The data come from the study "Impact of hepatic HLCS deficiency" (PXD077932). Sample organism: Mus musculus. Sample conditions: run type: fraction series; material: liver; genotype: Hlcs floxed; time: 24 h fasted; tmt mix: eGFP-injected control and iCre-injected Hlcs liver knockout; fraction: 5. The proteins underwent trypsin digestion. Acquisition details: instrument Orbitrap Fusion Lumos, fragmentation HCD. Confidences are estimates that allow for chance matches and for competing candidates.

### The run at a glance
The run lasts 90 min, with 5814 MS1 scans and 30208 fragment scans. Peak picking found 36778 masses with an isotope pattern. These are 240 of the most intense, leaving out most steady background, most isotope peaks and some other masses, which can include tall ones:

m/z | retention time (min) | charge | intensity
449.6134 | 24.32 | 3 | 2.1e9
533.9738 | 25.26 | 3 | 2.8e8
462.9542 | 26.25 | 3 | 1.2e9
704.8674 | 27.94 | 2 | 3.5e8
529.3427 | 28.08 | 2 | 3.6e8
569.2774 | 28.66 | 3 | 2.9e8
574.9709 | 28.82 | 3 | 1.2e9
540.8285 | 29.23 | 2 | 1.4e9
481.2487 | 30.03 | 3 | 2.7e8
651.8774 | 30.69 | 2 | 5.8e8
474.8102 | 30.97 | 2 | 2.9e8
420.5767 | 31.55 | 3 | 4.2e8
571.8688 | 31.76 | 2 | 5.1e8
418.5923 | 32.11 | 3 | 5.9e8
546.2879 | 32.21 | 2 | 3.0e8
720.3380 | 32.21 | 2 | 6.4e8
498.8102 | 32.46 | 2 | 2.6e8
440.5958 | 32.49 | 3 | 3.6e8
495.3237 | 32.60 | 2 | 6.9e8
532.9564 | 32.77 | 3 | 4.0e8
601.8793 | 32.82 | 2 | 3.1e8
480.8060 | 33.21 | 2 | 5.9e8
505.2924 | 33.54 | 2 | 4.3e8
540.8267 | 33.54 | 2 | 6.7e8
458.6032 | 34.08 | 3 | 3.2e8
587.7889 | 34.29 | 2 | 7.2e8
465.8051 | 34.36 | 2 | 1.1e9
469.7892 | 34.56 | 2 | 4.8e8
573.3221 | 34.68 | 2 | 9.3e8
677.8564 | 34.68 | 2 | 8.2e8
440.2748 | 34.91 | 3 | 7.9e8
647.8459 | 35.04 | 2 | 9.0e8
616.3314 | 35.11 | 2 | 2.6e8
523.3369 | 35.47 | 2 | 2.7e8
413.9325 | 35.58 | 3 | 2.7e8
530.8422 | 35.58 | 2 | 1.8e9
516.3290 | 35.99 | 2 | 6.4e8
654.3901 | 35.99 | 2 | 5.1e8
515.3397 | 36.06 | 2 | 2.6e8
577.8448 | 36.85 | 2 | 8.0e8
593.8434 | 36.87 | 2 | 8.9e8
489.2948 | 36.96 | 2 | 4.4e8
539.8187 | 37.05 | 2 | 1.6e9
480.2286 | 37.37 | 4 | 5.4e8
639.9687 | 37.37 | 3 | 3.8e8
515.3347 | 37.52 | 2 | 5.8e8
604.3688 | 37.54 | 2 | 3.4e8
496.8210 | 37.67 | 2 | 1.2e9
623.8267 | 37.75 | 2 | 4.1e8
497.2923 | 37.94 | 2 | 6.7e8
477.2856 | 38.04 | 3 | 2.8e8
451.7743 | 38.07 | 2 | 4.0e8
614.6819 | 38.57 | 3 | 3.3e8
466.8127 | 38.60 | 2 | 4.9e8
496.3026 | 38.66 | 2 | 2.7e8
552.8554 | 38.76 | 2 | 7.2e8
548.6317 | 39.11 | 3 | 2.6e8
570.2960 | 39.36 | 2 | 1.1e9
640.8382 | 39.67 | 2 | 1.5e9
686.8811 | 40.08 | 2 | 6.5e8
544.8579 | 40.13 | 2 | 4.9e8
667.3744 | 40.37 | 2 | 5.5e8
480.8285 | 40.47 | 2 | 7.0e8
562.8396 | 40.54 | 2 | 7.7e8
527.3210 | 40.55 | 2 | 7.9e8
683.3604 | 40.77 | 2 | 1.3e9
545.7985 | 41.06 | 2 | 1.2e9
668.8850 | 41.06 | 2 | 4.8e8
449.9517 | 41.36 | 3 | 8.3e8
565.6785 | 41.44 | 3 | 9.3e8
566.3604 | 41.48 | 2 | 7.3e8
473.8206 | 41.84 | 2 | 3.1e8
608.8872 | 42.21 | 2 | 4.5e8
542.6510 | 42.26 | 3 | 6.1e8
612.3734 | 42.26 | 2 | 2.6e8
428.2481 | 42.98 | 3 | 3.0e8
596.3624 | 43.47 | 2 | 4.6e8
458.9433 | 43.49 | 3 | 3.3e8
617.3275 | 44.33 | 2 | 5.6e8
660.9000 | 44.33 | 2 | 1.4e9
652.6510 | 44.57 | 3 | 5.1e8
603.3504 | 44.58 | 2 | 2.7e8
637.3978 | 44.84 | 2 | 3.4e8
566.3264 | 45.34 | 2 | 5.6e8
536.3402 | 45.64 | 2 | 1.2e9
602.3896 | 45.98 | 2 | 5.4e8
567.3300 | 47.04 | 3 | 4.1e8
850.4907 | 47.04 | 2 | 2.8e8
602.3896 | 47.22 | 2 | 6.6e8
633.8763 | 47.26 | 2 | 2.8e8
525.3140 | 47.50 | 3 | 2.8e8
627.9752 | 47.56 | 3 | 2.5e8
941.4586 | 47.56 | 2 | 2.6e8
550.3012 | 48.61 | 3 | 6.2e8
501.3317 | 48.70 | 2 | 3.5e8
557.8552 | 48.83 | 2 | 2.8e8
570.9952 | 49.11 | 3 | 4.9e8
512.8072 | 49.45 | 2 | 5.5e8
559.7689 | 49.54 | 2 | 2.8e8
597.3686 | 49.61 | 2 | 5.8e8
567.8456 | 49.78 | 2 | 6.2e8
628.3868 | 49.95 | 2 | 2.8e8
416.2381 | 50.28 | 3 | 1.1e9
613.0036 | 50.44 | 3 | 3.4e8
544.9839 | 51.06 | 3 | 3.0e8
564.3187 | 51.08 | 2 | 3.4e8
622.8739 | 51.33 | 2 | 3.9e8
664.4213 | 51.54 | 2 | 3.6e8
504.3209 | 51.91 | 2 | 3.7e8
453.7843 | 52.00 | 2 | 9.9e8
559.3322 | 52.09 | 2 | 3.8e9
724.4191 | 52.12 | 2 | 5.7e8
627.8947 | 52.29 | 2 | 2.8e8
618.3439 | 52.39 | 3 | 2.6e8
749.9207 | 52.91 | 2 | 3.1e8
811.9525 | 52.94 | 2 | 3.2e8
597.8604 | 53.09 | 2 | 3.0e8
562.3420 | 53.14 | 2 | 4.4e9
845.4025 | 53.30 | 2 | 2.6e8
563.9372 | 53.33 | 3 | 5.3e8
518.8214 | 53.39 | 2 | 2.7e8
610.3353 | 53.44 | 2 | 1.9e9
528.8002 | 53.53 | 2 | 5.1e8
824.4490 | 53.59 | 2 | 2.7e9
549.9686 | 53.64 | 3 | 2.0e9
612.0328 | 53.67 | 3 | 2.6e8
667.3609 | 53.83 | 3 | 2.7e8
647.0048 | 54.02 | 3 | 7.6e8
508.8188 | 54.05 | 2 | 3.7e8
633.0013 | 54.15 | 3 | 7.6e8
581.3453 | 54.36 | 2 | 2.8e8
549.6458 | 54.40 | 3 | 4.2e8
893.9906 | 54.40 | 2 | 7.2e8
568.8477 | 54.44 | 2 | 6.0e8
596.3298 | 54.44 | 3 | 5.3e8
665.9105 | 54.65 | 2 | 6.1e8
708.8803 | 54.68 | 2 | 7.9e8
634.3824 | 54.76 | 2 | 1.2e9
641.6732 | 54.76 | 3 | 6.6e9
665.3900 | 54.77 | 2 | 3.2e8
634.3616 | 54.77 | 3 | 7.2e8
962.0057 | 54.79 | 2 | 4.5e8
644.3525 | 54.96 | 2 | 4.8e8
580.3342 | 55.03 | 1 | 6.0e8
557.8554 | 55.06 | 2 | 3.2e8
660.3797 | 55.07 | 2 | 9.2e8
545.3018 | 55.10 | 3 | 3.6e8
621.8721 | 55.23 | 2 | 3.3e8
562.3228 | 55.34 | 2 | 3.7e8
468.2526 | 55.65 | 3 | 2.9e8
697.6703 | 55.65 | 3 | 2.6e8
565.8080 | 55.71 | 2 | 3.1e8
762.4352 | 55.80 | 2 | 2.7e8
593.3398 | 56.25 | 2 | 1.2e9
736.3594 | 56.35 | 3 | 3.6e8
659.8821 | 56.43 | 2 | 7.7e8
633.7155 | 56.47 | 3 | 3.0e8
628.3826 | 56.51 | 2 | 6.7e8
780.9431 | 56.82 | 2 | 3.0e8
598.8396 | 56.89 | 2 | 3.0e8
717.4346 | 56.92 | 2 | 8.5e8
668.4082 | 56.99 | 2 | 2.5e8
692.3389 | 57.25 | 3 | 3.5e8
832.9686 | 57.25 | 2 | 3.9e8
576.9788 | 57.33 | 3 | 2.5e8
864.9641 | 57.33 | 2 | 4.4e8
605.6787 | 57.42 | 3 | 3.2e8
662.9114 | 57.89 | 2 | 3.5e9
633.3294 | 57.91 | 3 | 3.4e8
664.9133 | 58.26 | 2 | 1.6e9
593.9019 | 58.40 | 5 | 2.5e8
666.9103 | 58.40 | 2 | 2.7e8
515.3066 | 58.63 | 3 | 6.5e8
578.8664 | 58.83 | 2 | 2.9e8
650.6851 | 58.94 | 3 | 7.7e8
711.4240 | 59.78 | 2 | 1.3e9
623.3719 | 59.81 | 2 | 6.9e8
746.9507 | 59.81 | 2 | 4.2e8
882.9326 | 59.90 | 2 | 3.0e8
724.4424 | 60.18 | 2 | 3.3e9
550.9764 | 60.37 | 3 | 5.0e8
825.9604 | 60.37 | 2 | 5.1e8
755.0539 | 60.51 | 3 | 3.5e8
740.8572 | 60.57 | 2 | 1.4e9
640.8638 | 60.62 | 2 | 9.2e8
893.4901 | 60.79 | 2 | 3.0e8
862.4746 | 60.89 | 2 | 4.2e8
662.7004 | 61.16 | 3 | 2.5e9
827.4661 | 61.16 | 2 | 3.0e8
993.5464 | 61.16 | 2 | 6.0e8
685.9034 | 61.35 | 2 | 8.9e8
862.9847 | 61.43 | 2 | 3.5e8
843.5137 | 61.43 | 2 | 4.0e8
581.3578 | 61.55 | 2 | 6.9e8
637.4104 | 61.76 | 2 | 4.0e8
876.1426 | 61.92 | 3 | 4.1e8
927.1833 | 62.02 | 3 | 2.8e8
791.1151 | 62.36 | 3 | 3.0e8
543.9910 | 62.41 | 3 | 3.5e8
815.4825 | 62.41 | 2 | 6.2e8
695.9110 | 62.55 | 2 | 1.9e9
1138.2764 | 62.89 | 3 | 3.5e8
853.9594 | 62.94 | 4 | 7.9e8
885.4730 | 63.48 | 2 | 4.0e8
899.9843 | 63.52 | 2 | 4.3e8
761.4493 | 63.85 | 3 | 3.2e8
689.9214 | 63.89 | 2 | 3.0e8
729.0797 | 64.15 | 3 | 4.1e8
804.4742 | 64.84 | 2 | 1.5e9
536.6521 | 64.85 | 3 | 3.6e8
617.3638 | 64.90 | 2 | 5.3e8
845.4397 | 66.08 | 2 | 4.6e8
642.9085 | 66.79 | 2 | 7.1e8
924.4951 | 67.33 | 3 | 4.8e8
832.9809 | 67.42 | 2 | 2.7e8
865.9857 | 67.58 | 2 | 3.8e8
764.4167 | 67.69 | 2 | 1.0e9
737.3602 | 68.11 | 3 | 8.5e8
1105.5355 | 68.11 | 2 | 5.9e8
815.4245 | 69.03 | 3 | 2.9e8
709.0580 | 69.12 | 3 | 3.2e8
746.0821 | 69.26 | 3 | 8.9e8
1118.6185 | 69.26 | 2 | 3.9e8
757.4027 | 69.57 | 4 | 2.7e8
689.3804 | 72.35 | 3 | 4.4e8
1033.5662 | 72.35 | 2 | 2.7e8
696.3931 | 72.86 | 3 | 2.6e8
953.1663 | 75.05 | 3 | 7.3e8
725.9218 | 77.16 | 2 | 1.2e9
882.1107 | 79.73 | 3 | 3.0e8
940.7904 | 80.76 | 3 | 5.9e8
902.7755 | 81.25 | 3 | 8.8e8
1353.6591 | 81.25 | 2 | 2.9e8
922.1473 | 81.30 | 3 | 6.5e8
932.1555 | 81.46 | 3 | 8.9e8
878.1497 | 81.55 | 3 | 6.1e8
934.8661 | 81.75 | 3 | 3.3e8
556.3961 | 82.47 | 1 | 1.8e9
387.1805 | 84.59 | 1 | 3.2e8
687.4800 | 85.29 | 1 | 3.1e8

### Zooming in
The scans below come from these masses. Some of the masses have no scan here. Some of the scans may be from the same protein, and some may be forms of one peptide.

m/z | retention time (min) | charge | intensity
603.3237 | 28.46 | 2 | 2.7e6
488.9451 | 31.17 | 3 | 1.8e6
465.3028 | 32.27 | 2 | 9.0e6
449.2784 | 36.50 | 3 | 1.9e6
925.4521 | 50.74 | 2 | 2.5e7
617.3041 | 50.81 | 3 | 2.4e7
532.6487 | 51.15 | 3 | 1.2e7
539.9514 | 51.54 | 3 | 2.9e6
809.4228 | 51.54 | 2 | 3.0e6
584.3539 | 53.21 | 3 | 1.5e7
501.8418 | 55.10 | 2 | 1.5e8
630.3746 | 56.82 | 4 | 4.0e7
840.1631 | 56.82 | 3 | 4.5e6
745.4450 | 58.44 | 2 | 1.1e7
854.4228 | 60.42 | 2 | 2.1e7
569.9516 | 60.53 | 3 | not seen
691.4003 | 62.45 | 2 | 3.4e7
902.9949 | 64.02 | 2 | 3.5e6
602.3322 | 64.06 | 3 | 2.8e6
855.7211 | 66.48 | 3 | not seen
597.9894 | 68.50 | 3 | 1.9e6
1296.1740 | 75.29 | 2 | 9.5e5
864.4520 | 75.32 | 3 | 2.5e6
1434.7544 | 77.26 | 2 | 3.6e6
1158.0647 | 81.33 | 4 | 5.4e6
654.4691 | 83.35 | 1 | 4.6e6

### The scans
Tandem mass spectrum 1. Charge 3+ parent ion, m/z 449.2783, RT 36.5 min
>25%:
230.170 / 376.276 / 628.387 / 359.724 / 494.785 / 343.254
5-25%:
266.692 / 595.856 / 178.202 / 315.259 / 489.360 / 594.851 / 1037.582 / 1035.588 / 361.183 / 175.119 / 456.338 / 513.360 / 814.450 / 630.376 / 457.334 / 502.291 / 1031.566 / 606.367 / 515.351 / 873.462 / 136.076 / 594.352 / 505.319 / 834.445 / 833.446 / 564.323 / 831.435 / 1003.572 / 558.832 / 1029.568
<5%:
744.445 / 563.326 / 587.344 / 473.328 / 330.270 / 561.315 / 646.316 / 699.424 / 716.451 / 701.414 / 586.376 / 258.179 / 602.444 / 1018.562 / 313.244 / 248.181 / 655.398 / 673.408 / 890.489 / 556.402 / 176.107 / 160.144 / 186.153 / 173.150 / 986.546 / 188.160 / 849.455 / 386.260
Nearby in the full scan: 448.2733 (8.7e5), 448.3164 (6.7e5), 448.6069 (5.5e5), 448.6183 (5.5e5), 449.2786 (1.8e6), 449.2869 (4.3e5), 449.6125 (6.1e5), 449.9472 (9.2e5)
Peak annotations: 230.170 (intact tag), 258.179 (y_2-NH3 2+), 266.692 (y_2 2+), 315.259 (a_1), 343.254 (b_1), 359.724 (y_4 2+), 376.276 (y_1), 456.338 (b_2), 502.291 (y_7 2+), 513.360 (b_3), 515.351 (y_2-NH3), 628.387 (b_4), 630.376 (y_3-NH3), 699.424 (b_5), 701.414 (y_4-NH3), 814.450 (b_6), 873.462 (y_6-NH3), 890.489 (y_6), 986.546 (y_7-NH3), 1003.572 (y_7)
Best candidate: (+229.16)-IIGDADRK(+229.16) (99%)
From: Nuclease EXOG, mitochondrial (Exog, Q8C163)

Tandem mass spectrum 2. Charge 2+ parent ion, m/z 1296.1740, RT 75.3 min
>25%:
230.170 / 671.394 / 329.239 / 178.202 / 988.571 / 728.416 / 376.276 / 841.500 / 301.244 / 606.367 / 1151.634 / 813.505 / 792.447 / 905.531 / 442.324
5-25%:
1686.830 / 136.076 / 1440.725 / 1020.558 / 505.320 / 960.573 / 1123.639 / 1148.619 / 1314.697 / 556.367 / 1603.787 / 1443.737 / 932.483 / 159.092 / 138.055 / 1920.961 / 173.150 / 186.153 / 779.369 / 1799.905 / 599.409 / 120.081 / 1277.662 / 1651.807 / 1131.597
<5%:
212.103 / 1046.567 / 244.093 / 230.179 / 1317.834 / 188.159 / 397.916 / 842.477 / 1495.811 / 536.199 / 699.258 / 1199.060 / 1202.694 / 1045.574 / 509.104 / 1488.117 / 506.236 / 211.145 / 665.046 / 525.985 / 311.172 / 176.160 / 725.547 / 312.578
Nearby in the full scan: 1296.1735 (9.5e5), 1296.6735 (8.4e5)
Peak annotations: 120.081 (Imm-F), 136.076 (Imm-Y), 159.092 (Imm-W), 230.170 (intact tag), 244.093 (internal-QD), 301.244 (a_1), 329.239 (b_1), 376.276 (y_1), 442.324 (b_2), 505.320 (y_2), 536.199 (internal-YEQD), 556.367 (b_3), 606.367 (y_3), 671.394 (b_4), 728.416 (b_5), 792.447 (y_4), 813.505 (a_6), 841.500 (b_6), 905.531 (y_5), 932.483 (y_12 2+), 960.573 (a_7), 988.571 (b_7), 1020.558 (y_6), 1123.639 (a_8), 1131.597 (y_7-NH3), 1148.619 (y_7), 1151.634 (b_8), 1277.662 (y_8), 1314.697 (b_9), 1440.725 (y_9), 1443.737 (b_10), 1603.787 (y_10), 1686.830 (b_12), 1799.905 (b_13), 1920.961 (y_13)
Best candidate: (+229.16)-VINDGLFYYEQDLWTEK(+229.16) (99%)
From: La-related protein 1 (Larp1, Q6ZQ58)

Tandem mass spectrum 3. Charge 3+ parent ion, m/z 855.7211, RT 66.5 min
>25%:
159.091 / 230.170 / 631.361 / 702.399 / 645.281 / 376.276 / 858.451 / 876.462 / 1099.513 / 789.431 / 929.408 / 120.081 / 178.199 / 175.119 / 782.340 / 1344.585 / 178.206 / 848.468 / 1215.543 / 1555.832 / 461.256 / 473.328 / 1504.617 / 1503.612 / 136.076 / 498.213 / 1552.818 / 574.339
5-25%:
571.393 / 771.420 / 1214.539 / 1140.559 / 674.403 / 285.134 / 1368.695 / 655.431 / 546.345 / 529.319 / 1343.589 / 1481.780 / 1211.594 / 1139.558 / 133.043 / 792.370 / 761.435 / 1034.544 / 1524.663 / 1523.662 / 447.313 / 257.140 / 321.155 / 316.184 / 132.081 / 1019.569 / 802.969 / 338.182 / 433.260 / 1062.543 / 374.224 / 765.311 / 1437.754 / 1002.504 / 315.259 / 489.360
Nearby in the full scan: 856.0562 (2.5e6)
Peak annotations: 120.081 (Imm-F), 133.043 (Imm-C(cam)), 136.076 (Imm-Y), 159.091 (Imm-W), 175.119 (y_1), 230.170 (intact tag), 257.140 (internal-FH-CO), 285.134 (internal-FH), 321.155 (y_2-NH3), 338.182 (y_2), 374.224 (b_2), 433.260 (a_3), 461.256 (b_3), 498.213 (y_3), 546.345 (a_4), 574.339 (b_4), 631.361 (b_5), 645.281 (y_4), 674.403 (a_6), 702.399 (b_6), 761.435 (a_7), 765.311 (y_5-NH3), 771.420 (b_7-H2O), 782.340 (y_5), 789.431 (b_7), 848.468 (a_8), 858.451 (b_8-H2O), 876.462 (b_8), 929.408 (y_6), 1034.544 (a_9), 1062.543 (b_9), 1099.513 (y_8), 1214.539 (y_9), 1215.543 (y_9 M+1), 1343.589 (y_10), 1503.612 (y_11), 1504.617 (y_11 M+1), 1523.662 (b_13), 1524.663 (b_13 M+1)
Best candidate: (+229.16)-GSSLGASSWC(+57.02)EDGLFHFC(+57.02)YR (99%)
From: 7-alpha-hydroxycholest-4-en-3-one 12-alpha-hydroxylase (Cyp8b1, O88962)

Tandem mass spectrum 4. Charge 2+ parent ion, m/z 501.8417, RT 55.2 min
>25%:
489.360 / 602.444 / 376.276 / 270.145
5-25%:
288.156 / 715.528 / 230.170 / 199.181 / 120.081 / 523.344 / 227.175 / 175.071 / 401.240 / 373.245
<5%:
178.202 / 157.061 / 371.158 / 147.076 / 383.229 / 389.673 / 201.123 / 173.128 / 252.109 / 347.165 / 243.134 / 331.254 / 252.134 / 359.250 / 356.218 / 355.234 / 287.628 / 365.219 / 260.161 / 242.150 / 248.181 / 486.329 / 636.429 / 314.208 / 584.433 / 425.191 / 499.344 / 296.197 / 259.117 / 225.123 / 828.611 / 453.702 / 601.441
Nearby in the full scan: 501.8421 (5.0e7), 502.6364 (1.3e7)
Peak annotations: 147.076 (a_2), 157.061 (b_2-H2O), 173.128 (internal-SL-CO), 175.071 (b_2), 199.181 (internal-LI-CO), 201.123 (internal-SL), 227.175 (internal-LI), 230.170 (intact tag), 260.161 (a_3), 270.145 (b_3-H2O), 288.156 (b_3), 296.197 (internal-SLI-H2O), 314.208 (internal-SLI), 359.250 (y_1-NH3), 373.245 (a_4), 376.276 (y_1), 383.229 (b_4-H2O), 401.240 (b_4), 489.360 (y_2), 584.433 (y_3-H2O), 602.444 (y_3), 715.528 (y_4), 828.611 (y_5)
Best candidate: SSLIILK(+229.16) (98%)
From: Proteasome subunit alpha type-5 (Psma5, Q9Z2U1)

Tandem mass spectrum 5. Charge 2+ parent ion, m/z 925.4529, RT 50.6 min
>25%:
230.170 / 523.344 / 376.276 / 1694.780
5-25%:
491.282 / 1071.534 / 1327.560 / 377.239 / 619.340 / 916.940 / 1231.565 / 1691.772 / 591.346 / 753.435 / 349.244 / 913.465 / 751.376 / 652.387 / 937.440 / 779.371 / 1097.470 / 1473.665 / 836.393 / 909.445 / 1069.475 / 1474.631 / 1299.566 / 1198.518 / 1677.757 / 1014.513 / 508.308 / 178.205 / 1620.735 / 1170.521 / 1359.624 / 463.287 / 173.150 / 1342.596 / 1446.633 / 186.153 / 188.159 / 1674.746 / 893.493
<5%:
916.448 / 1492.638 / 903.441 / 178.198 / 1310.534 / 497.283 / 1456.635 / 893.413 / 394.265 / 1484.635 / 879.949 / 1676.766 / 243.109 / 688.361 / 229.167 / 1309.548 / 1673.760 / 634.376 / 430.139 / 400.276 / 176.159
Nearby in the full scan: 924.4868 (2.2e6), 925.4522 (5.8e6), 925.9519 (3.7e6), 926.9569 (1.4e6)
Peak annotations: 230.170 (intact tag), 243.109 (internal-NQ), 349.244 (a_1), 376.276 (y_1), 377.239 (b_1), 463.287 (a_2), 491.282 (b_2), 523.344 (y_2), 591.346 (a_3), 619.340 (b_3), 634.376 (y_3-H2O), 652.387 (y_3), 751.376 (a_4), 753.435 (y_4), 779.371 (b_4), 836.393 (b_5), 909.445 (a_6), 913.465 (y_5), 916.448 (prec-H2O 2+), 916.940 (prec-NH3 2+), 937.440 (b_6), 1014.513 (y_6), 1069.475 (a_7), 1071.534 (y_7), 1097.470 (b_7), 1170.521 (a_8), 1198.518 (b_8), 1231.565 (y_8), 1299.566 (a_9), 1309.548 (b_9-H2O), 1310.534 (b_9-NH3), 1327.560 (b_9), 1342.596 (y_9-NH3), 1359.624 (y_9), 1446.633 (a_10), 1473.665 (y_10), 1474.631 (b_10)
Best candidate: (+229.16)-FNQC(+57.02)GTC(+57.02)TEFK(+229.16) (99%)
From: Cathepsin Z (Ctsz, Q9WUU7)

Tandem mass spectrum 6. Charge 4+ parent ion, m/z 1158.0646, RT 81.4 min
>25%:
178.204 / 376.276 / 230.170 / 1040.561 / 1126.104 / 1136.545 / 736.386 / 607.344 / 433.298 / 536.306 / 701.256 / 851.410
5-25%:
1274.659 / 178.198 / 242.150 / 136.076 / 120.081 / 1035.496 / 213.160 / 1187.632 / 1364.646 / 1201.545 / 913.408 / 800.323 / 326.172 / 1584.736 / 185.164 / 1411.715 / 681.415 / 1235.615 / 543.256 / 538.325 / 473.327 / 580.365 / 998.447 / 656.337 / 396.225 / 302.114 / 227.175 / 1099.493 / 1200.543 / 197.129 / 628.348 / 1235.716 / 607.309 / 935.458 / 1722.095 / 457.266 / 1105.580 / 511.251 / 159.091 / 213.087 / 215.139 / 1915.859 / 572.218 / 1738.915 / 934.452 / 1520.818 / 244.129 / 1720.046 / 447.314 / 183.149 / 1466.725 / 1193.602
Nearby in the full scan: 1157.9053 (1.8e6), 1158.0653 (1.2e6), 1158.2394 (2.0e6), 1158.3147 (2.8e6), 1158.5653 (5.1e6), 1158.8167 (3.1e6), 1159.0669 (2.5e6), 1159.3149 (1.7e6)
Peak annotations: 120.081 (Imm-F), 159.091 (Imm-W), 230.170 (intact tag), 242.150 (b_2), 326.172 (internal-DIP), 376.276 (y_1), 433.298 (y_2), 543.256 (b_4), 580.365 (y_3), 628.348 (a_5), 656.337 (b_5), 681.415 (y_4), 701.256 (internal-PGEC(+57.02)QE), 1040.561 (y_7), 1099.493 (b_9), 1187.632 (y_8), 1193.602 (y_19 2+), 1274.659 (y_9), 1411.715 (y_10), 1466.725 (y_25 2+), 1738.915 (y_13)
Best candidate: LQWDIPGEC(+57.02)QEVIETSLSSASFLANDVDLHSFPFDTFGK(+229.16) (90%)
From: Carnitine O-palmitoyltransferase 1, liver isoform (Cpt1a, P97742)

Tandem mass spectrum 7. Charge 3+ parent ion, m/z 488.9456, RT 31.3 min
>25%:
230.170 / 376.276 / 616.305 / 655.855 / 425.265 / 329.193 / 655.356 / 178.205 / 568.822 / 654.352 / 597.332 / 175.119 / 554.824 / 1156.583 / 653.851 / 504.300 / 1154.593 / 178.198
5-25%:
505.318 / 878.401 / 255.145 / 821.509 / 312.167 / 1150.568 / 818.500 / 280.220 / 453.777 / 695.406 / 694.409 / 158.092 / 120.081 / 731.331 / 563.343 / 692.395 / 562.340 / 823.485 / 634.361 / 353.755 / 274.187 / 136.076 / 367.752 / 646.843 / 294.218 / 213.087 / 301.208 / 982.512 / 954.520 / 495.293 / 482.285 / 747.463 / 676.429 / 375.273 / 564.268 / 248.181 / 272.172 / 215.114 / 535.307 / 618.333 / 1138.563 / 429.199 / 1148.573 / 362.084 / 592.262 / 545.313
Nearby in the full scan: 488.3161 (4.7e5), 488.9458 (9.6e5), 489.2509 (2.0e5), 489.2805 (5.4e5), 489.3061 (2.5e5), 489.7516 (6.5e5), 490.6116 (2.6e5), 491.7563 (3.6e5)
Peak annotations: 120.081 (Imm-F), 158.092 (y_1-NH3), 175.119 (y_1), 230.170 (intact tag), 255.145 (y_2-NH3), 272.172 (y_2), 294.218 (b_1 2+), 312.167 (y_3-NH3), 329.193 (y_3), 367.752 (b_2 2+), 425.265 (b_3 2+), 453.777 (b_4 2+), 495.293 (b_5-H2O 2+), 504.300 (b_5 2+), 568.822 (b_6 2+), 597.332 (b_7 2+), 616.305 (y_6), 731.331 (y_7), 878.401 (y_8)
Best candidate: (+229.16)-K(+229.16)FDGTEGPR (99%)
From: La-related protein 1 (Larp1, Q6ZQ58)

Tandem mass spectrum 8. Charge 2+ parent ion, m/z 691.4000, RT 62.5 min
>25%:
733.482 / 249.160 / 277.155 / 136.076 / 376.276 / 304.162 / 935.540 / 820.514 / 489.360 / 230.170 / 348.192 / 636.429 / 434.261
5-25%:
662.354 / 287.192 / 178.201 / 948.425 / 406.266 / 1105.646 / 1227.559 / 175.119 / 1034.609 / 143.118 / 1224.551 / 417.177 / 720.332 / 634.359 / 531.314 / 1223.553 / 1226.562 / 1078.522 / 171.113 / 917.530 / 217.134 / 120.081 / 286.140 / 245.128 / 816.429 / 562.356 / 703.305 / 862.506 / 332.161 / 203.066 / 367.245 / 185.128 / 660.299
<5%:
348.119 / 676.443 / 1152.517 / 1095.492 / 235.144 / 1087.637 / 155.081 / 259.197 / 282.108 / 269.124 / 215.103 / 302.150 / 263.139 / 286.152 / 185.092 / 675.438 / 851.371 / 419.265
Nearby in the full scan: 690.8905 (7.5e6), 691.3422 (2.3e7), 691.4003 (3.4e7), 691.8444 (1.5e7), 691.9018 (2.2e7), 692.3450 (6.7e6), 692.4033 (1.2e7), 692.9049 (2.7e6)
Peak annotations: 120.081 (Imm-F), 136.076 (Imm-Y), 143.118 (internal-AV-CO), 171.113 (internal-AV), 185.092 (internal-SP), 185.128 (internal-LA), 203.066 (internal-DS), 215.103 (internal-VD), 217.134 (internal-PF-CO), 230.170 (intact tag), 245.128 (internal-PF), 249.160 (a_2), 277.155 (b_2), 286.140 (internal-AVD), 332.161 (internal-SPF), 348.192 (b_3), 376.276 (y_1), 489.360 (y_2), 636.429 (y_3), 733.482 (y_4), 820.514 (y_5), 917.530 (y_6-H2O), 935.540 (y_6), 1034.609 (y_7), 1087.637 (y_8-H2O), 1105.646 (y_8)
Best candidate: YLAVDSPFLK(+229.16) (99%)
From: Carnitine O-palmitoyltransferase 1, liver isoform (Cpt1a, P97742)

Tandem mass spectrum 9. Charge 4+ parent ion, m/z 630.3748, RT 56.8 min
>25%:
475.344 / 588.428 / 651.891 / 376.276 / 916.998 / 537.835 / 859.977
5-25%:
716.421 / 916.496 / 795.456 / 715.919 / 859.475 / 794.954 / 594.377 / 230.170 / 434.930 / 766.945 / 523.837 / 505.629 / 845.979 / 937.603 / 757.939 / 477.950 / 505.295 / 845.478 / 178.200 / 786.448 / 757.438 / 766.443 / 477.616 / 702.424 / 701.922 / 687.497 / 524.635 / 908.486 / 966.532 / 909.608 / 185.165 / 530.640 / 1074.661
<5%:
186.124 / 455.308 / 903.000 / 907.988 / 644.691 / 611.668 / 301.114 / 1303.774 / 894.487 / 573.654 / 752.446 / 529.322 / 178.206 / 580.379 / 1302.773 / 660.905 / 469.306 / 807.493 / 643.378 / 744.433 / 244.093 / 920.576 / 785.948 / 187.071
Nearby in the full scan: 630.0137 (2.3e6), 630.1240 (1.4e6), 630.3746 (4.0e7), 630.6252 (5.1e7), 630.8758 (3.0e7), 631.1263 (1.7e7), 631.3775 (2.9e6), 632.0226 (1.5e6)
Peak annotations: 187.071 (internal-GE), 230.170 (intact tag), 244.093 (internal-DQ), 301.114 (internal-GEN), 376.276 (y_1), 434.930 (b_9 3+), 469.306 (b_6 2+), 475.344 (y_2), 477.616 (b_10 3+), 477.950 (b_10 3+ M+1), 529.322 (b_7-NH3 2+), 537.835 (b_7 2+), 588.428 (y_3), 594.377 (b_8 2+), 643.378 (b_9-NH3 2+), 651.891 (b_9 2+), 687.497 (y_4), 715.919 (b_10 2+), 716.421 (b_10 2+ M+1), 757.438 (b_11-H2O 2+), 757.939 (b_11-H2O 2+ M+1), 766.443 (b_11 2+), 766.945 (b_11 2+ M+1), 785.948 (b_12-H2O 2+), 786.448 (b_12-NH3 2+), 794.954 (b_12 2+), 795.456 (b_12 2+ M+1), 807.493 (b_5-NH3), 859.475 (b_13 2+), 859.977 (b_13 2+ M+1), 907.988 (b_14-NH3 2+), 908.486 (b_14-NH3 2+ M+1), 909.608 (a_6), 916.496 (b_14 2+), 916.998 (b_14 2+ M+1), 920.576 (b_6-NH3), 937.603 (b_6), 1074.661 (b_7), 1302.773 (b_9), 1303.774 (b_9 M+1)
Best candidate: (+229.16)-LERPVIHIDQTGENVIVK(+229.16) (99%)
From: Amine oxidase [flavin-containing] B (Maob, Q8BW75)

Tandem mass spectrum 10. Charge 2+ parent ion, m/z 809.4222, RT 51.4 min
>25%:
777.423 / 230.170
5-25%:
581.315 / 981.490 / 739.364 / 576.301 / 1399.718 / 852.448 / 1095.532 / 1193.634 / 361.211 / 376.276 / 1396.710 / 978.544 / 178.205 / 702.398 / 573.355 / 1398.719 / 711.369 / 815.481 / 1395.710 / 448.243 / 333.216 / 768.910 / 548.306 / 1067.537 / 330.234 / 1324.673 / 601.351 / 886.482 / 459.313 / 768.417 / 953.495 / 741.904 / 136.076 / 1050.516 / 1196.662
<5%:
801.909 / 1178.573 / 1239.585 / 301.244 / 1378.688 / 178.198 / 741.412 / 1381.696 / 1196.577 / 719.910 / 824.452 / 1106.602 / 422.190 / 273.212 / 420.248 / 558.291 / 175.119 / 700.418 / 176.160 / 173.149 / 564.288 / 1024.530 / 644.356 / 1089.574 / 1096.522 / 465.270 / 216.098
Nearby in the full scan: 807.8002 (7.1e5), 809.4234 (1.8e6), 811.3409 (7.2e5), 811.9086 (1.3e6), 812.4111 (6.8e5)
Peak annotations: 136.076 (Imm-Y), 230.170 (intact tag), 333.216 (a_1), 361.211 (b_1), 376.276 (y_1), 420.248 (a_2), 448.243 (b_2), 459.313 (y_2-CH4SO), 548.306 (a_3), 558.291 (b_3-H2O), 573.355 (y_3-CH4SO), 576.301 (b_3), 702.398 (y_4-CH4SO), 711.369 (a_4), 739.364 (b_4), 777.423 (prec-CH4SO 2+), 815.481 (y_5-CH4SO), 824.452 (a_5), 852.448 (b_5), 953.495 (a_6), 978.544 (y_6-CH4SO), 981.490 (b_6), 1024.530 (y_6-H2O), 1067.537 (a_7), 1095.532 (b_7), 1106.602 (y_7-CH4SO), 1178.573 (b_8-CH4SO), 1193.634 (y_8-CH4SO)
Best candidate: (+229.16)-MSQYLENM(+15.99)K(+229.16) (99%)
From: NADH-cytochrome b5 reductase 3 (Cyb5r3, Q9DCN2)

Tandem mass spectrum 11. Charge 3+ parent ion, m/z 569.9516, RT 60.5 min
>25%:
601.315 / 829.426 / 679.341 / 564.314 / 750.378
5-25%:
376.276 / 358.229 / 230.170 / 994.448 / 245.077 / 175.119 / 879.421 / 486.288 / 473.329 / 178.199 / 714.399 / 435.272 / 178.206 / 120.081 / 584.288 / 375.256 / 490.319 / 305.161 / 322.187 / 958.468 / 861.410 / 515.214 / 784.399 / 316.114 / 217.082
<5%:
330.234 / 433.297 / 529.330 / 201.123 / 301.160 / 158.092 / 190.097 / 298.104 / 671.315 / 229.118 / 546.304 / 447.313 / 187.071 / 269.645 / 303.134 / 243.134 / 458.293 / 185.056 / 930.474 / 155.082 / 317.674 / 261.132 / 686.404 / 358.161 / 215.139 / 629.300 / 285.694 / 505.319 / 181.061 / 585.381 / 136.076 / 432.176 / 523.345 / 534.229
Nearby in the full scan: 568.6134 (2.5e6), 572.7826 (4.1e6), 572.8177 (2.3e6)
Peak annotations: 120.081 (Imm-F), 158.092 (y_1-NH3), 175.119 (y_1), 187.071 (internal-AD), 201.123 (internal-DL-CO), 215.139 (internal-EL-CO), 217.082 (internal-DE-CO), 229.118 (internal-DL), 230.170 (intact tag), 243.134 (internal-EL), 245.077 (internal-DE), 298.104 (internal-DEA-H2O), 305.161 (y_2-NH3), 316.114 (internal-DEA), 322.187 (y_2), 330.234 (a_1), 358.161 (internal-LDE), 358.229 (b_1), 435.272 (y_3), 458.293 (a_2), 486.288 (b_2), 546.304 (y_4-H2O), 564.314 (y_4), 584.288 (b_3-NH3), 601.315 (b_3), 679.341 (y_5), 686.404 (a_4), 714.399 (b_4), 750.378 (y_6), 829.426 (b_5), 861.410 (y_7-H2O), 879.421 (y_7), 930.474 (a_6), 958.468 (b_6), 994.448 (y_8)
Best candidate: (+229.16)-QQDLDEADELFR (99%)
From: 7-alpha-hydroxycholest-4-en-3-one 12-alpha-hydroxylase (Cyp8b1, O88962)

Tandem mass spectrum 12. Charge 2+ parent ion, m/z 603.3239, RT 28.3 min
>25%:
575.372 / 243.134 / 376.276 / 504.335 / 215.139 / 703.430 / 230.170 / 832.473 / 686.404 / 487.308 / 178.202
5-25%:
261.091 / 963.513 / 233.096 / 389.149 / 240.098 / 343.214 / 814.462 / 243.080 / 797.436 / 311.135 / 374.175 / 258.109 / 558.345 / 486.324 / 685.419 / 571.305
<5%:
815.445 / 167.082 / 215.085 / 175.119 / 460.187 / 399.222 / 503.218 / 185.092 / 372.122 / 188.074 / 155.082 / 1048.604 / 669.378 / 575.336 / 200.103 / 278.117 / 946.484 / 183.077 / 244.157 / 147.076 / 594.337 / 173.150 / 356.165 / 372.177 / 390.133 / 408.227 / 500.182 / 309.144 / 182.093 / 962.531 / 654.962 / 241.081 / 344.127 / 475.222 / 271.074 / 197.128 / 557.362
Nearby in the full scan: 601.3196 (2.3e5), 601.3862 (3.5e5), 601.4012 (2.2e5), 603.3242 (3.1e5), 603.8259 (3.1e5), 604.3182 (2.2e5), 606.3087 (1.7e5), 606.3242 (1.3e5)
Peak annotations: 200.103 (internal-QA), 215.139 (internal-LE-CO), 230.170 (intact tag), 233.096 (a_2), 240.098 (internal-EQ-H2O), 243.080 (b_2-H2O), 243.134 (internal-LE), 258.109 (internal-EQ), 261.091 (b_2), 356.165 (b_3-H2O), 374.175 (b_3), 376.276 (y_1), 408.227 (y_5-NH3 2+), 475.222 (a_4), 486.324 (y_2-H2O), 487.308 (y_2-NH3), 503.218 (b_4), 504.335 (y_2), 557.362 (y_3-H2O), 558.345 (y_3-NH3), 575.372 (y_3), 685.419 (y_4-H2O), 686.404 (y_4-NH3), 703.430 (y_4), 814.462 (y_5-H2O), 815.445 (y_5-NH3), 832.473 (y_5)
Best candidate: (+42.01)-MSLEQAQK(+229.16) (55%) / (+42.01)-MLSEQAQK(+229.16) (20%)
Two adjacent residues could be the other way round.

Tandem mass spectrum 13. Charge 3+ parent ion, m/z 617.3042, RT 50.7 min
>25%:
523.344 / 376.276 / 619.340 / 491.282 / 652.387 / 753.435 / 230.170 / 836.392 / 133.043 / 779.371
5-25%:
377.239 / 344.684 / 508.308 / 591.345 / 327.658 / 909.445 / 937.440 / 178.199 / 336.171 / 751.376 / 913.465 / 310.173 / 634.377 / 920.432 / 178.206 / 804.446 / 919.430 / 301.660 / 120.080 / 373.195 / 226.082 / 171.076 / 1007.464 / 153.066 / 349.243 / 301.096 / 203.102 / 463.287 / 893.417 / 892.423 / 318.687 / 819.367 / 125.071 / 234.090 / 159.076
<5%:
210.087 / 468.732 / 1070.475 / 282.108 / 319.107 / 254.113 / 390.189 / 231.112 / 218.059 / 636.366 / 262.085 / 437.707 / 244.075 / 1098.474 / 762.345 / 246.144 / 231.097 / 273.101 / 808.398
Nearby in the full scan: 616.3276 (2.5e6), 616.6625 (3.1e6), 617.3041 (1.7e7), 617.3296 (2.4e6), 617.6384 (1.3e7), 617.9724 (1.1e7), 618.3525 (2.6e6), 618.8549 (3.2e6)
Same neutral mass as scan 5, at another charge and at about the same time. Shared peaks include that scan's b_4, b_5, b_6, y_1, y_2, y_3, y_4 and y_5.
Peak annotations: 120.080 (Imm-F), 133.043 (Imm-C(cam)), 159.076 (internal-GT), 203.102 (internal-TE-CO), 218.059 (internal-C(+57.02)G), 230.170 (intact tag), 231.097 (internal-TE), 234.090 (internal-TC(+57.02)-CO), 244.075 (internal-TC(+57.02)-H2O), 262.085 (internal-TC(+57.02)), 301.096 (internal-C(+57.02)GT-H2O), 319.107 (internal-C(+57.02)GT), 349.243 (a_1), 376.276 (y_1), 377.239 (b_1), 463.287 (a_2), 491.282 (b_2), 523.344 (y_2), 591.345 (a_3), 619.340 (b_3), 634.377 (y_3-H2O), 652.387 (y_3), 751.376 (a_4), 753.435 (y_4), 762.345 (b_4-NH3), 779.371 (b_4), 808.398 (a_5), 819.367 (b_5-NH3), 836.392 (b_5), 909.445 (a_6), 913.465 (y_5), 919.430 (b_6-H2O), 920.432 (b_6-H2O M+1), 937.440 (b_6)
Best candidate: (+229.16)-FNQC(+57.02)GTC(+57.02)TEFK(+229.16) (99%)
From: Cathepsin Z (Ctsz, Q9WUU7)

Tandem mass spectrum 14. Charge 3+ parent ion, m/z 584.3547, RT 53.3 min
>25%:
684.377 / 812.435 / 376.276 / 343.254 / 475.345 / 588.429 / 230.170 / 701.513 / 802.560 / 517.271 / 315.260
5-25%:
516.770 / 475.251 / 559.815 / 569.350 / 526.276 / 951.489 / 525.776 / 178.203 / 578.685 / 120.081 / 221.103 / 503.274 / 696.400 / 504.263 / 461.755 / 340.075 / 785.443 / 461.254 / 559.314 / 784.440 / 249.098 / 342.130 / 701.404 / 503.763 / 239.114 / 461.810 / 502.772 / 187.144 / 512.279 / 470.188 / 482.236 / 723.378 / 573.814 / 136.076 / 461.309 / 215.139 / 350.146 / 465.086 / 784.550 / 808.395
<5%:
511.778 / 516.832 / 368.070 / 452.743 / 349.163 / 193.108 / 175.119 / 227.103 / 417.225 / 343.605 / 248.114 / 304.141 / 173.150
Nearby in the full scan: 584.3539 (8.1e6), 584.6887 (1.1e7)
Peak annotations: 187.144 (internal-TL-CO), 215.139 (internal-TL), 221.103 (internal-HT-H2O), 227.103 (internal-PE), 230.170 (intact tag), 239.114 (internal-HT), 315.260 (a_1), 342.130 (internal-PED), 343.254 (b_1), 376.276 (y_1), 461.309 (y_6-H2O 2+), 470.188 (internal-PEDQ), 475.251 (b_6 2+), 475.345 (y_2), 516.770 (b_7-H2O 2+), 525.776 (b_7 2+), 526.276 (b_7 2+ M+1), 569.350 (b_3), 588.429 (y_3), 684.377 (b_4), 701.513 (y_4), 784.440 (a_5), 784.550 (y_5-H2O), 802.560 (y_5), 812.435 (b_5)
Best candidate: (+229.16)-IPEDQHTLLVK(+229.16) (99%)
From: E3 UFM1-protein ligase 1 (Ufl1, Q8CCJ3)

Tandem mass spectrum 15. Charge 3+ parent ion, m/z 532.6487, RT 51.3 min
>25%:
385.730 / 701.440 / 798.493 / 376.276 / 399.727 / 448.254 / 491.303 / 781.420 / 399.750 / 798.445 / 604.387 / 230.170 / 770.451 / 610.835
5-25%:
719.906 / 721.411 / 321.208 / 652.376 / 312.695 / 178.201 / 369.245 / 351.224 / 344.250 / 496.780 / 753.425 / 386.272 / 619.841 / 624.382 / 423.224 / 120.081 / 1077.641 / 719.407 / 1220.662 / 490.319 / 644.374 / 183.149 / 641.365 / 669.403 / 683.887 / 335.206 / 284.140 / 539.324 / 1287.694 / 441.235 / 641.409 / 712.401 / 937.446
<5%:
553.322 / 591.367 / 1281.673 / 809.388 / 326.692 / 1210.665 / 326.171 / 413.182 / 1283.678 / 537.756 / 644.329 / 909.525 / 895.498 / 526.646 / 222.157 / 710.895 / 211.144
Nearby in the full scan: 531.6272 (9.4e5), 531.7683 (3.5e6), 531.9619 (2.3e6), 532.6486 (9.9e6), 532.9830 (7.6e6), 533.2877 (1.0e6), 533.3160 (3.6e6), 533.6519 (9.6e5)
Peak annotations: 183.149 (internal-PL-CO), 211.144 (internal-PL), 230.170 (intact tag), 284.140 (internal-PW), 326.171 (internal-PLD), 326.692 (b_3-NH3 2+), 335.206 (b_3 2+), 351.224 (y_4 2+), 376.276 (y_1), 386.272 (b_1), 399.727 (b_4 2+), 399.750 (y_5 2+), 413.182 (internal-PWE), 423.224 (internal-PPLD), 448.254 (b_5 2+), 491.303 (y_2), 496.780 (b_6 2+), 526.646 (prec-H2O 3+), 553.322 (b_7 2+), 604.387 (y_3), 610.835 (b_8 2+), 641.409 (a_3), 652.376 (b_3-NH3), 669.403 (b_3), 701.440 (y_4), 770.451 (a_4), 781.420 (b_4-NH3), 798.445 (b_4), 798.493 (y_5), 895.498 (b_5), 909.525 (y_6-H2O), 1210.665 (y_8), 1220.662 (b_8)
Best candidate: (+229.16)-RPWEPPLDK(+229.16) (99%)
From: 7-alpha-hydroxycholest-4-en-3-one 12-alpha-hydroxylase (Cyp8b1, O88962)

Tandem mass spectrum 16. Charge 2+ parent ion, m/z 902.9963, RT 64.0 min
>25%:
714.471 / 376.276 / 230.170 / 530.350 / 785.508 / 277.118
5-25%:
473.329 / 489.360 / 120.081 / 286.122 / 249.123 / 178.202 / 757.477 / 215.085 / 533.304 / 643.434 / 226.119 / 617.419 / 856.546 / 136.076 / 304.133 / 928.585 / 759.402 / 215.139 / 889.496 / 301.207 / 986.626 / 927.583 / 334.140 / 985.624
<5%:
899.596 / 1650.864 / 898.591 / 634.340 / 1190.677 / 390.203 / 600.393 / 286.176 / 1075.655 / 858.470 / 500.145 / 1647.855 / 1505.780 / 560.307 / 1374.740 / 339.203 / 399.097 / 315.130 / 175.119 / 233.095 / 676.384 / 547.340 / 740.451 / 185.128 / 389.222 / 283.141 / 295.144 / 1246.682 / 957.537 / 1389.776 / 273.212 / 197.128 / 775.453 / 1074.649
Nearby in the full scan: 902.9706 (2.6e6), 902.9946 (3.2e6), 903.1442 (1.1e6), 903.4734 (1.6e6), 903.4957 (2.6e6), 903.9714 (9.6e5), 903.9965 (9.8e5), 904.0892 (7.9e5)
Peak annotations: 120.081 (Imm-F), 215.085 (b_2-H2O), 230.170 (intact tag), 233.095 (b_2), 286.122 (b_3-H2O), 286.176 (internal-TAL), 304.133 (b_3), 315.130 (internal-AQD), 334.140 (internal-DFA), 376.276 (y_1), 473.329 (y_2), 530.350 (y_3), 643.434 (y_4), 740.451 (y_5-NH3), 757.477 (y_5), 856.546 (y_6), 927.583 (y_7), 1074.649 (y_8)
Best candidate: MTALAQDFAVNLGPK(+229.16) (99%)
From: Carnitine O-palmitoyltransferase 1, liver isoform (Cpt1a, P97742)

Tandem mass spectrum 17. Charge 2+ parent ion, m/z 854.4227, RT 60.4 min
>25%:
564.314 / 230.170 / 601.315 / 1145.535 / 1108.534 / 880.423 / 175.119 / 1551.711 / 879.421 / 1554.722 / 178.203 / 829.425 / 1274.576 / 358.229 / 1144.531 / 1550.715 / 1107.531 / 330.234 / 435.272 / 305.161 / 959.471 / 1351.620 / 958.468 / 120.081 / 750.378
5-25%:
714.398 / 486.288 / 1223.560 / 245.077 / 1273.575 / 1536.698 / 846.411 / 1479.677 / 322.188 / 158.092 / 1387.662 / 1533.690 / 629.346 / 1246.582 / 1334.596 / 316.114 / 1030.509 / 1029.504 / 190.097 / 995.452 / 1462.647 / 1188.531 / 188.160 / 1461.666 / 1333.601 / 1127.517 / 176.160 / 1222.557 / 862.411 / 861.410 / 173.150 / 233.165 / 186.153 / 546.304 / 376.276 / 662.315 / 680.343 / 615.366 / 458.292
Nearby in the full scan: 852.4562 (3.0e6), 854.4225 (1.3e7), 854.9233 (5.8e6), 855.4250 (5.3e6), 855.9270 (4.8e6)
Same neutral mass as scan 11, in a different charge state and at about the same time. The peaks in common include scan 11's b_5, b_6, y_1, y_2, y_3, y_4, y_6 and y_7.
Peak annotations: 120.081 (Imm-F), 158.092 (y_1-NH3), 175.119 (y_1), 230.170 (intact tag), 245.077 (internal-DE), 305.161 (y_2-NH3), 316.114 (internal-DEA), 322.188 (y_2), 330.234 (a_1), 358.229 (b_1), 435.272 (y_3), 458.292 (a_2), 486.288 (b_2), 546.304 (y_4-H2O), 564.314 (y_4), 601.315 (b_3), 662.315 (y_5-NH3), 714.398 (b_4), 750.378 (y_6), 829.425 (b_5), 861.410 (y_7-H2O), 862.411 (y_7-H2O M+1), 879.421 (y_7), 958.468 (b_6), 959.471 (b_6 M+1), 1029.504 (b_7), 1030.509 (b_7 M+1), 1107.531 (y_9), 1144.531 (b_8), 1222.557 (y_10), 1273.575 (b_9), 1333.601 (y_11-NH3), 1334.596 (y_11-NH3 M+1)
Best candidate: (+229.16)-QQDLDEADELFR (99%)
From: 7-alpha-hydroxycholest-4-en-3-one 12-alpha-hydroxylase (Cyp8b1, O88962)

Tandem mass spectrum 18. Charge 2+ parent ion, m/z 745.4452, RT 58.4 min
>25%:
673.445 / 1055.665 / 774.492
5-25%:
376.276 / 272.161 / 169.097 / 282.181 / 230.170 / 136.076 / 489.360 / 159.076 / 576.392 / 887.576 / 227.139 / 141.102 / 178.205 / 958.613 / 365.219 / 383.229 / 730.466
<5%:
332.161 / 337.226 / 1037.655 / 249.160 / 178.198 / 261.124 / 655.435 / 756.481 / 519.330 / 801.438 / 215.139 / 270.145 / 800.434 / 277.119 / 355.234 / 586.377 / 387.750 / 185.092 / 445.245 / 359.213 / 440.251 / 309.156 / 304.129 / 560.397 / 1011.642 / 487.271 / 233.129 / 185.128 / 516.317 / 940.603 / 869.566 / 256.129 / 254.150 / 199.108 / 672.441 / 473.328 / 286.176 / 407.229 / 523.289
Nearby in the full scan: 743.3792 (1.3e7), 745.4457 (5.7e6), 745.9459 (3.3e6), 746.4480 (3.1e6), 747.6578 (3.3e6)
Peak annotations: 136.076 (Imm-Y), 141.102 (internal-PA-CO), 159.076 (b_2), 169.097 (internal-PA), 185.092 (internal-PS), 185.128 (internal-AL), 199.108 (internal-TP), 215.139 (internal-LT), 230.170 (intact tag), 233.129 (internal-YP-CO), 254.150 (b_3-H2O), 261.124 (internal-YP), 272.161 (b_3), 282.181 (internal-PAL), 286.176 (internal-ALT), 332.161 (internal-YPA), 376.276 (y_1), 383.229 (internal-PALT), 445.245 (internal-ALYP), 489.360 (y_2), 519.330 (y_8-H2O 2+), 576.392 (y_3), 655.435 (y_4-H2O), 673.445 (y_4), 756.481 (y_5-H2O), 774.492 (y_5), 869.566 (y_6-H2O), 887.576 (y_6), 940.603 (y_7-H2O), 958.613 (y_7), 1037.655 (y_8-H2O), 1055.665 (y_8)
Best candidate: SALYPALTPSIK(+229.16) (99%)
From: Gag-Pol polyprotein (gag-pro-pol, G4V4Z1)

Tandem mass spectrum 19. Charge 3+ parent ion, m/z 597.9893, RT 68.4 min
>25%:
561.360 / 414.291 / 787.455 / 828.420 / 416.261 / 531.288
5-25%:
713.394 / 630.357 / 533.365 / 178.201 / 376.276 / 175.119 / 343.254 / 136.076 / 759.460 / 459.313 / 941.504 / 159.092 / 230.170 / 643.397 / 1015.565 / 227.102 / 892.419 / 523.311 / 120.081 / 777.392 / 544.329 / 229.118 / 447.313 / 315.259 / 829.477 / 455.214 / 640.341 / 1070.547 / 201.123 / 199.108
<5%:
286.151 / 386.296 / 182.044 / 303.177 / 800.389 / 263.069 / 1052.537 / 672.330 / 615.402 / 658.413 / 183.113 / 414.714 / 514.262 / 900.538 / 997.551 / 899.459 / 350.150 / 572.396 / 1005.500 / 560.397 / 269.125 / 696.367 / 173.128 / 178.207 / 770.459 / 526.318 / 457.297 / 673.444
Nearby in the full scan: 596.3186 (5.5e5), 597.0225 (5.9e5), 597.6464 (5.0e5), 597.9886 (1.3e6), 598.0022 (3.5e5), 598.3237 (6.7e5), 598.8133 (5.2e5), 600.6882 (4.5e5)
Peak annotations: 120.081 (Imm-F), 175.119 (y_1), 199.108 (internal-PE-CO), 201.123 (internal-LD-CO), 227.102 (internal-PE), 229.118 (internal-LD), 230.170 (intact tag), 263.069 (internal-DM(+15.99)), 286.151 (y_2-NH3), 303.177 (y_2), 315.259 (a_1), 343.254 (b_1), 386.296 (a_2), 414.291 (b_2), 416.261 (y_3), 455.214 (internal-PELD), 514.262 (y_4-NH3), 531.288 (y_4), 533.365 (a_3), 561.360 (b_3), 630.357 (y_5), 658.413 (b_4), 713.394 (y_6-CH4SO), 759.460 (a_5), 777.392 (y_6), 787.455 (b_5), 828.420 (y_7-CH4SO), 892.419 (y_7), 900.538 (b_6), 941.504 (y_8-CH4SO), 997.551 (b_7-H2O), 1005.500 (y_8), 1015.565 (b_7), 1070.547 (y_9-CH4SO)
Best candidate: (+229.16)-LAFPELDM(+15.99)VDLQR (99%)
From: Haloacid dehalogenase-like hydrolase domain-containing 5 (Hdhd5, Q91WM2)

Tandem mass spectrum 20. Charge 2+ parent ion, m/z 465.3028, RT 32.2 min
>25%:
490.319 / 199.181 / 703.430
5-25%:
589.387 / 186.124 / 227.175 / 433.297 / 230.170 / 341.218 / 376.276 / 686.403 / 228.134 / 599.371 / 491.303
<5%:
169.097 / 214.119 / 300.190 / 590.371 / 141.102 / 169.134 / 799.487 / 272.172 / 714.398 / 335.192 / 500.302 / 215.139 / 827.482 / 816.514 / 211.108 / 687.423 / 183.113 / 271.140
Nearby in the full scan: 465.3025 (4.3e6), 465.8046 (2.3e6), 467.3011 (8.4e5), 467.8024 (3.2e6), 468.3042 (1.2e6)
Peak annotations: 186.124 (internal-NV-CO), 199.181 (a_2), 214.119 (internal-NV), 227.175 (b_2), 228.134 (internal-IN), 230.170 (intact tag), 271.140 (internal-NVG), 341.218 (b_3), 376.276 (y_1), 433.297 (y_2), 490.319 (y_3), 589.387 (y_4), 686.403 (y_5-NH3), 703.430 (y_5), 799.487 (y_6-NH3), 816.514 (y_6)
Best candidate: IINVGGK(+229.16) (99%)
From: Ras-related protein Rab-4A (Rab4a, P56371)

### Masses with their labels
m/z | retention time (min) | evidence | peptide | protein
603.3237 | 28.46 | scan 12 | (+42.01)-MSLEQAQK(+229.16) (uncertain) | -
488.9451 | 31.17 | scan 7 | (+229.16)-K(+229.16)FDGTEGPR | Larp1
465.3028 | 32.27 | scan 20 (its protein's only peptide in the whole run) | IINVGGK(+229.16) | Rab4a (rests on one peptide)
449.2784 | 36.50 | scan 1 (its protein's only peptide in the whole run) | (+229.16)-IIGDADRK(+229.16) | Exog (rests on one peptide)
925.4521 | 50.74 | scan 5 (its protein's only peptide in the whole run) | (+229.16)-FNQC(+57.02)GTC(+57.02)TEFK(+229.16) | Ctsz (rests on one peptide)
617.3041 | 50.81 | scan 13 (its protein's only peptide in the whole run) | (+229.16)-FNQC(+57.02)GTC(+57.02)TEFK(+229.16) | Ctsz (rests on one peptide)
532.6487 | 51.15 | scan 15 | (+229.16)-RPWEPPLDK(+229.16) | Cyp8b1
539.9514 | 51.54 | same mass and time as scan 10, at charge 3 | (+229.16)-MSQYLENM(+15.99)K(+229.16) | Cyb5r3
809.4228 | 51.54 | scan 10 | (+229.16)-MSQYLENM(+15.99)K(+229.16) | Cyb5r3
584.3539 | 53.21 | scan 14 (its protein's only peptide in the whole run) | (+229.16)-IPEDQHTLLVK(+229.16) | Ufl1 (rests on one peptide)
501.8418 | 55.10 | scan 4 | SSLIILK(+229.16) | Psma5
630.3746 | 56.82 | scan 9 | (+229.16)-LERPVIHIDQTGENVIVK(+229.16) | Maob
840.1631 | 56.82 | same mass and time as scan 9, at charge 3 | (+229.16)-LERPVIHIDQTGENVIVK(+229.16) | Maob
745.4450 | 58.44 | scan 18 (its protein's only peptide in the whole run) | SALYPALTPSIK(+229.16) | gag-pro-pol (rests on one peptide)
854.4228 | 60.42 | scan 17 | (+229.16)-QQDLDEADELFR | Cyp8b1
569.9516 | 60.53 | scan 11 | (+229.16)-QQDLDEADELFR | Cyp8b1
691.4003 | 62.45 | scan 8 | YLAVDSPFLK(+229.16) | Cpt1a
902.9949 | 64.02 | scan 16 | MTALAQDFAVNLGPK(+229.16) | Cpt1a
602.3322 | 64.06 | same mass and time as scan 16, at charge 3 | MTALAQDFAVNLGPK(+229.16) | Cpt1a
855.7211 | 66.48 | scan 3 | (+229.16)-GSSLGASSWC(+57.02)EDGLFHFC(+57.02)YR | Cyp8b1
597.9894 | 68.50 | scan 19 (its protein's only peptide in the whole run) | (+229.16)-LAFPELDM(+15.99)VDLQR | Hdhd5 (rests on one peptide)
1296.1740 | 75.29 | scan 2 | (+229.16)-VINDGLFYYEQDLWTEK(+229.16) | Larp1
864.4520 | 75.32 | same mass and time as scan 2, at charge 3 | (+229.16)-VINDGLFYYEQDLWTEK(+229.16) | Larp1
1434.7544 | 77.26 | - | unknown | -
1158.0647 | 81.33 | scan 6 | LQWDIPGEC(+57.02)QEVIETSLSSASFLANDVDLHSFPFDTFGK(+229.16) | Cpt1a
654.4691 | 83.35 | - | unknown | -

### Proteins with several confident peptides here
- Scans 2 and 7: 2 peptides of La-related protein 1 (Larp1, Q6ZQ58). These scans cover residues 342-350 and 655-671 of its 1072 residues.
- Scans 3, 11, 15 and 17: 3 peptides of 7-alpha-hydroxycholest-4-en-3-one 12-alpha-hydroxylase (Cyp8b1, O88962). These scans cover residues 28-36, 155-174 and 192-203 of its 500 residues.
- Scans 6, 8 and 16: 3 peptides of Carnitine O-palmitoyltransferase 1, liver isoform (Cpt1a, P97742). These scans cover residues 202-216, 518-556 and 666-675 of its 773 residues.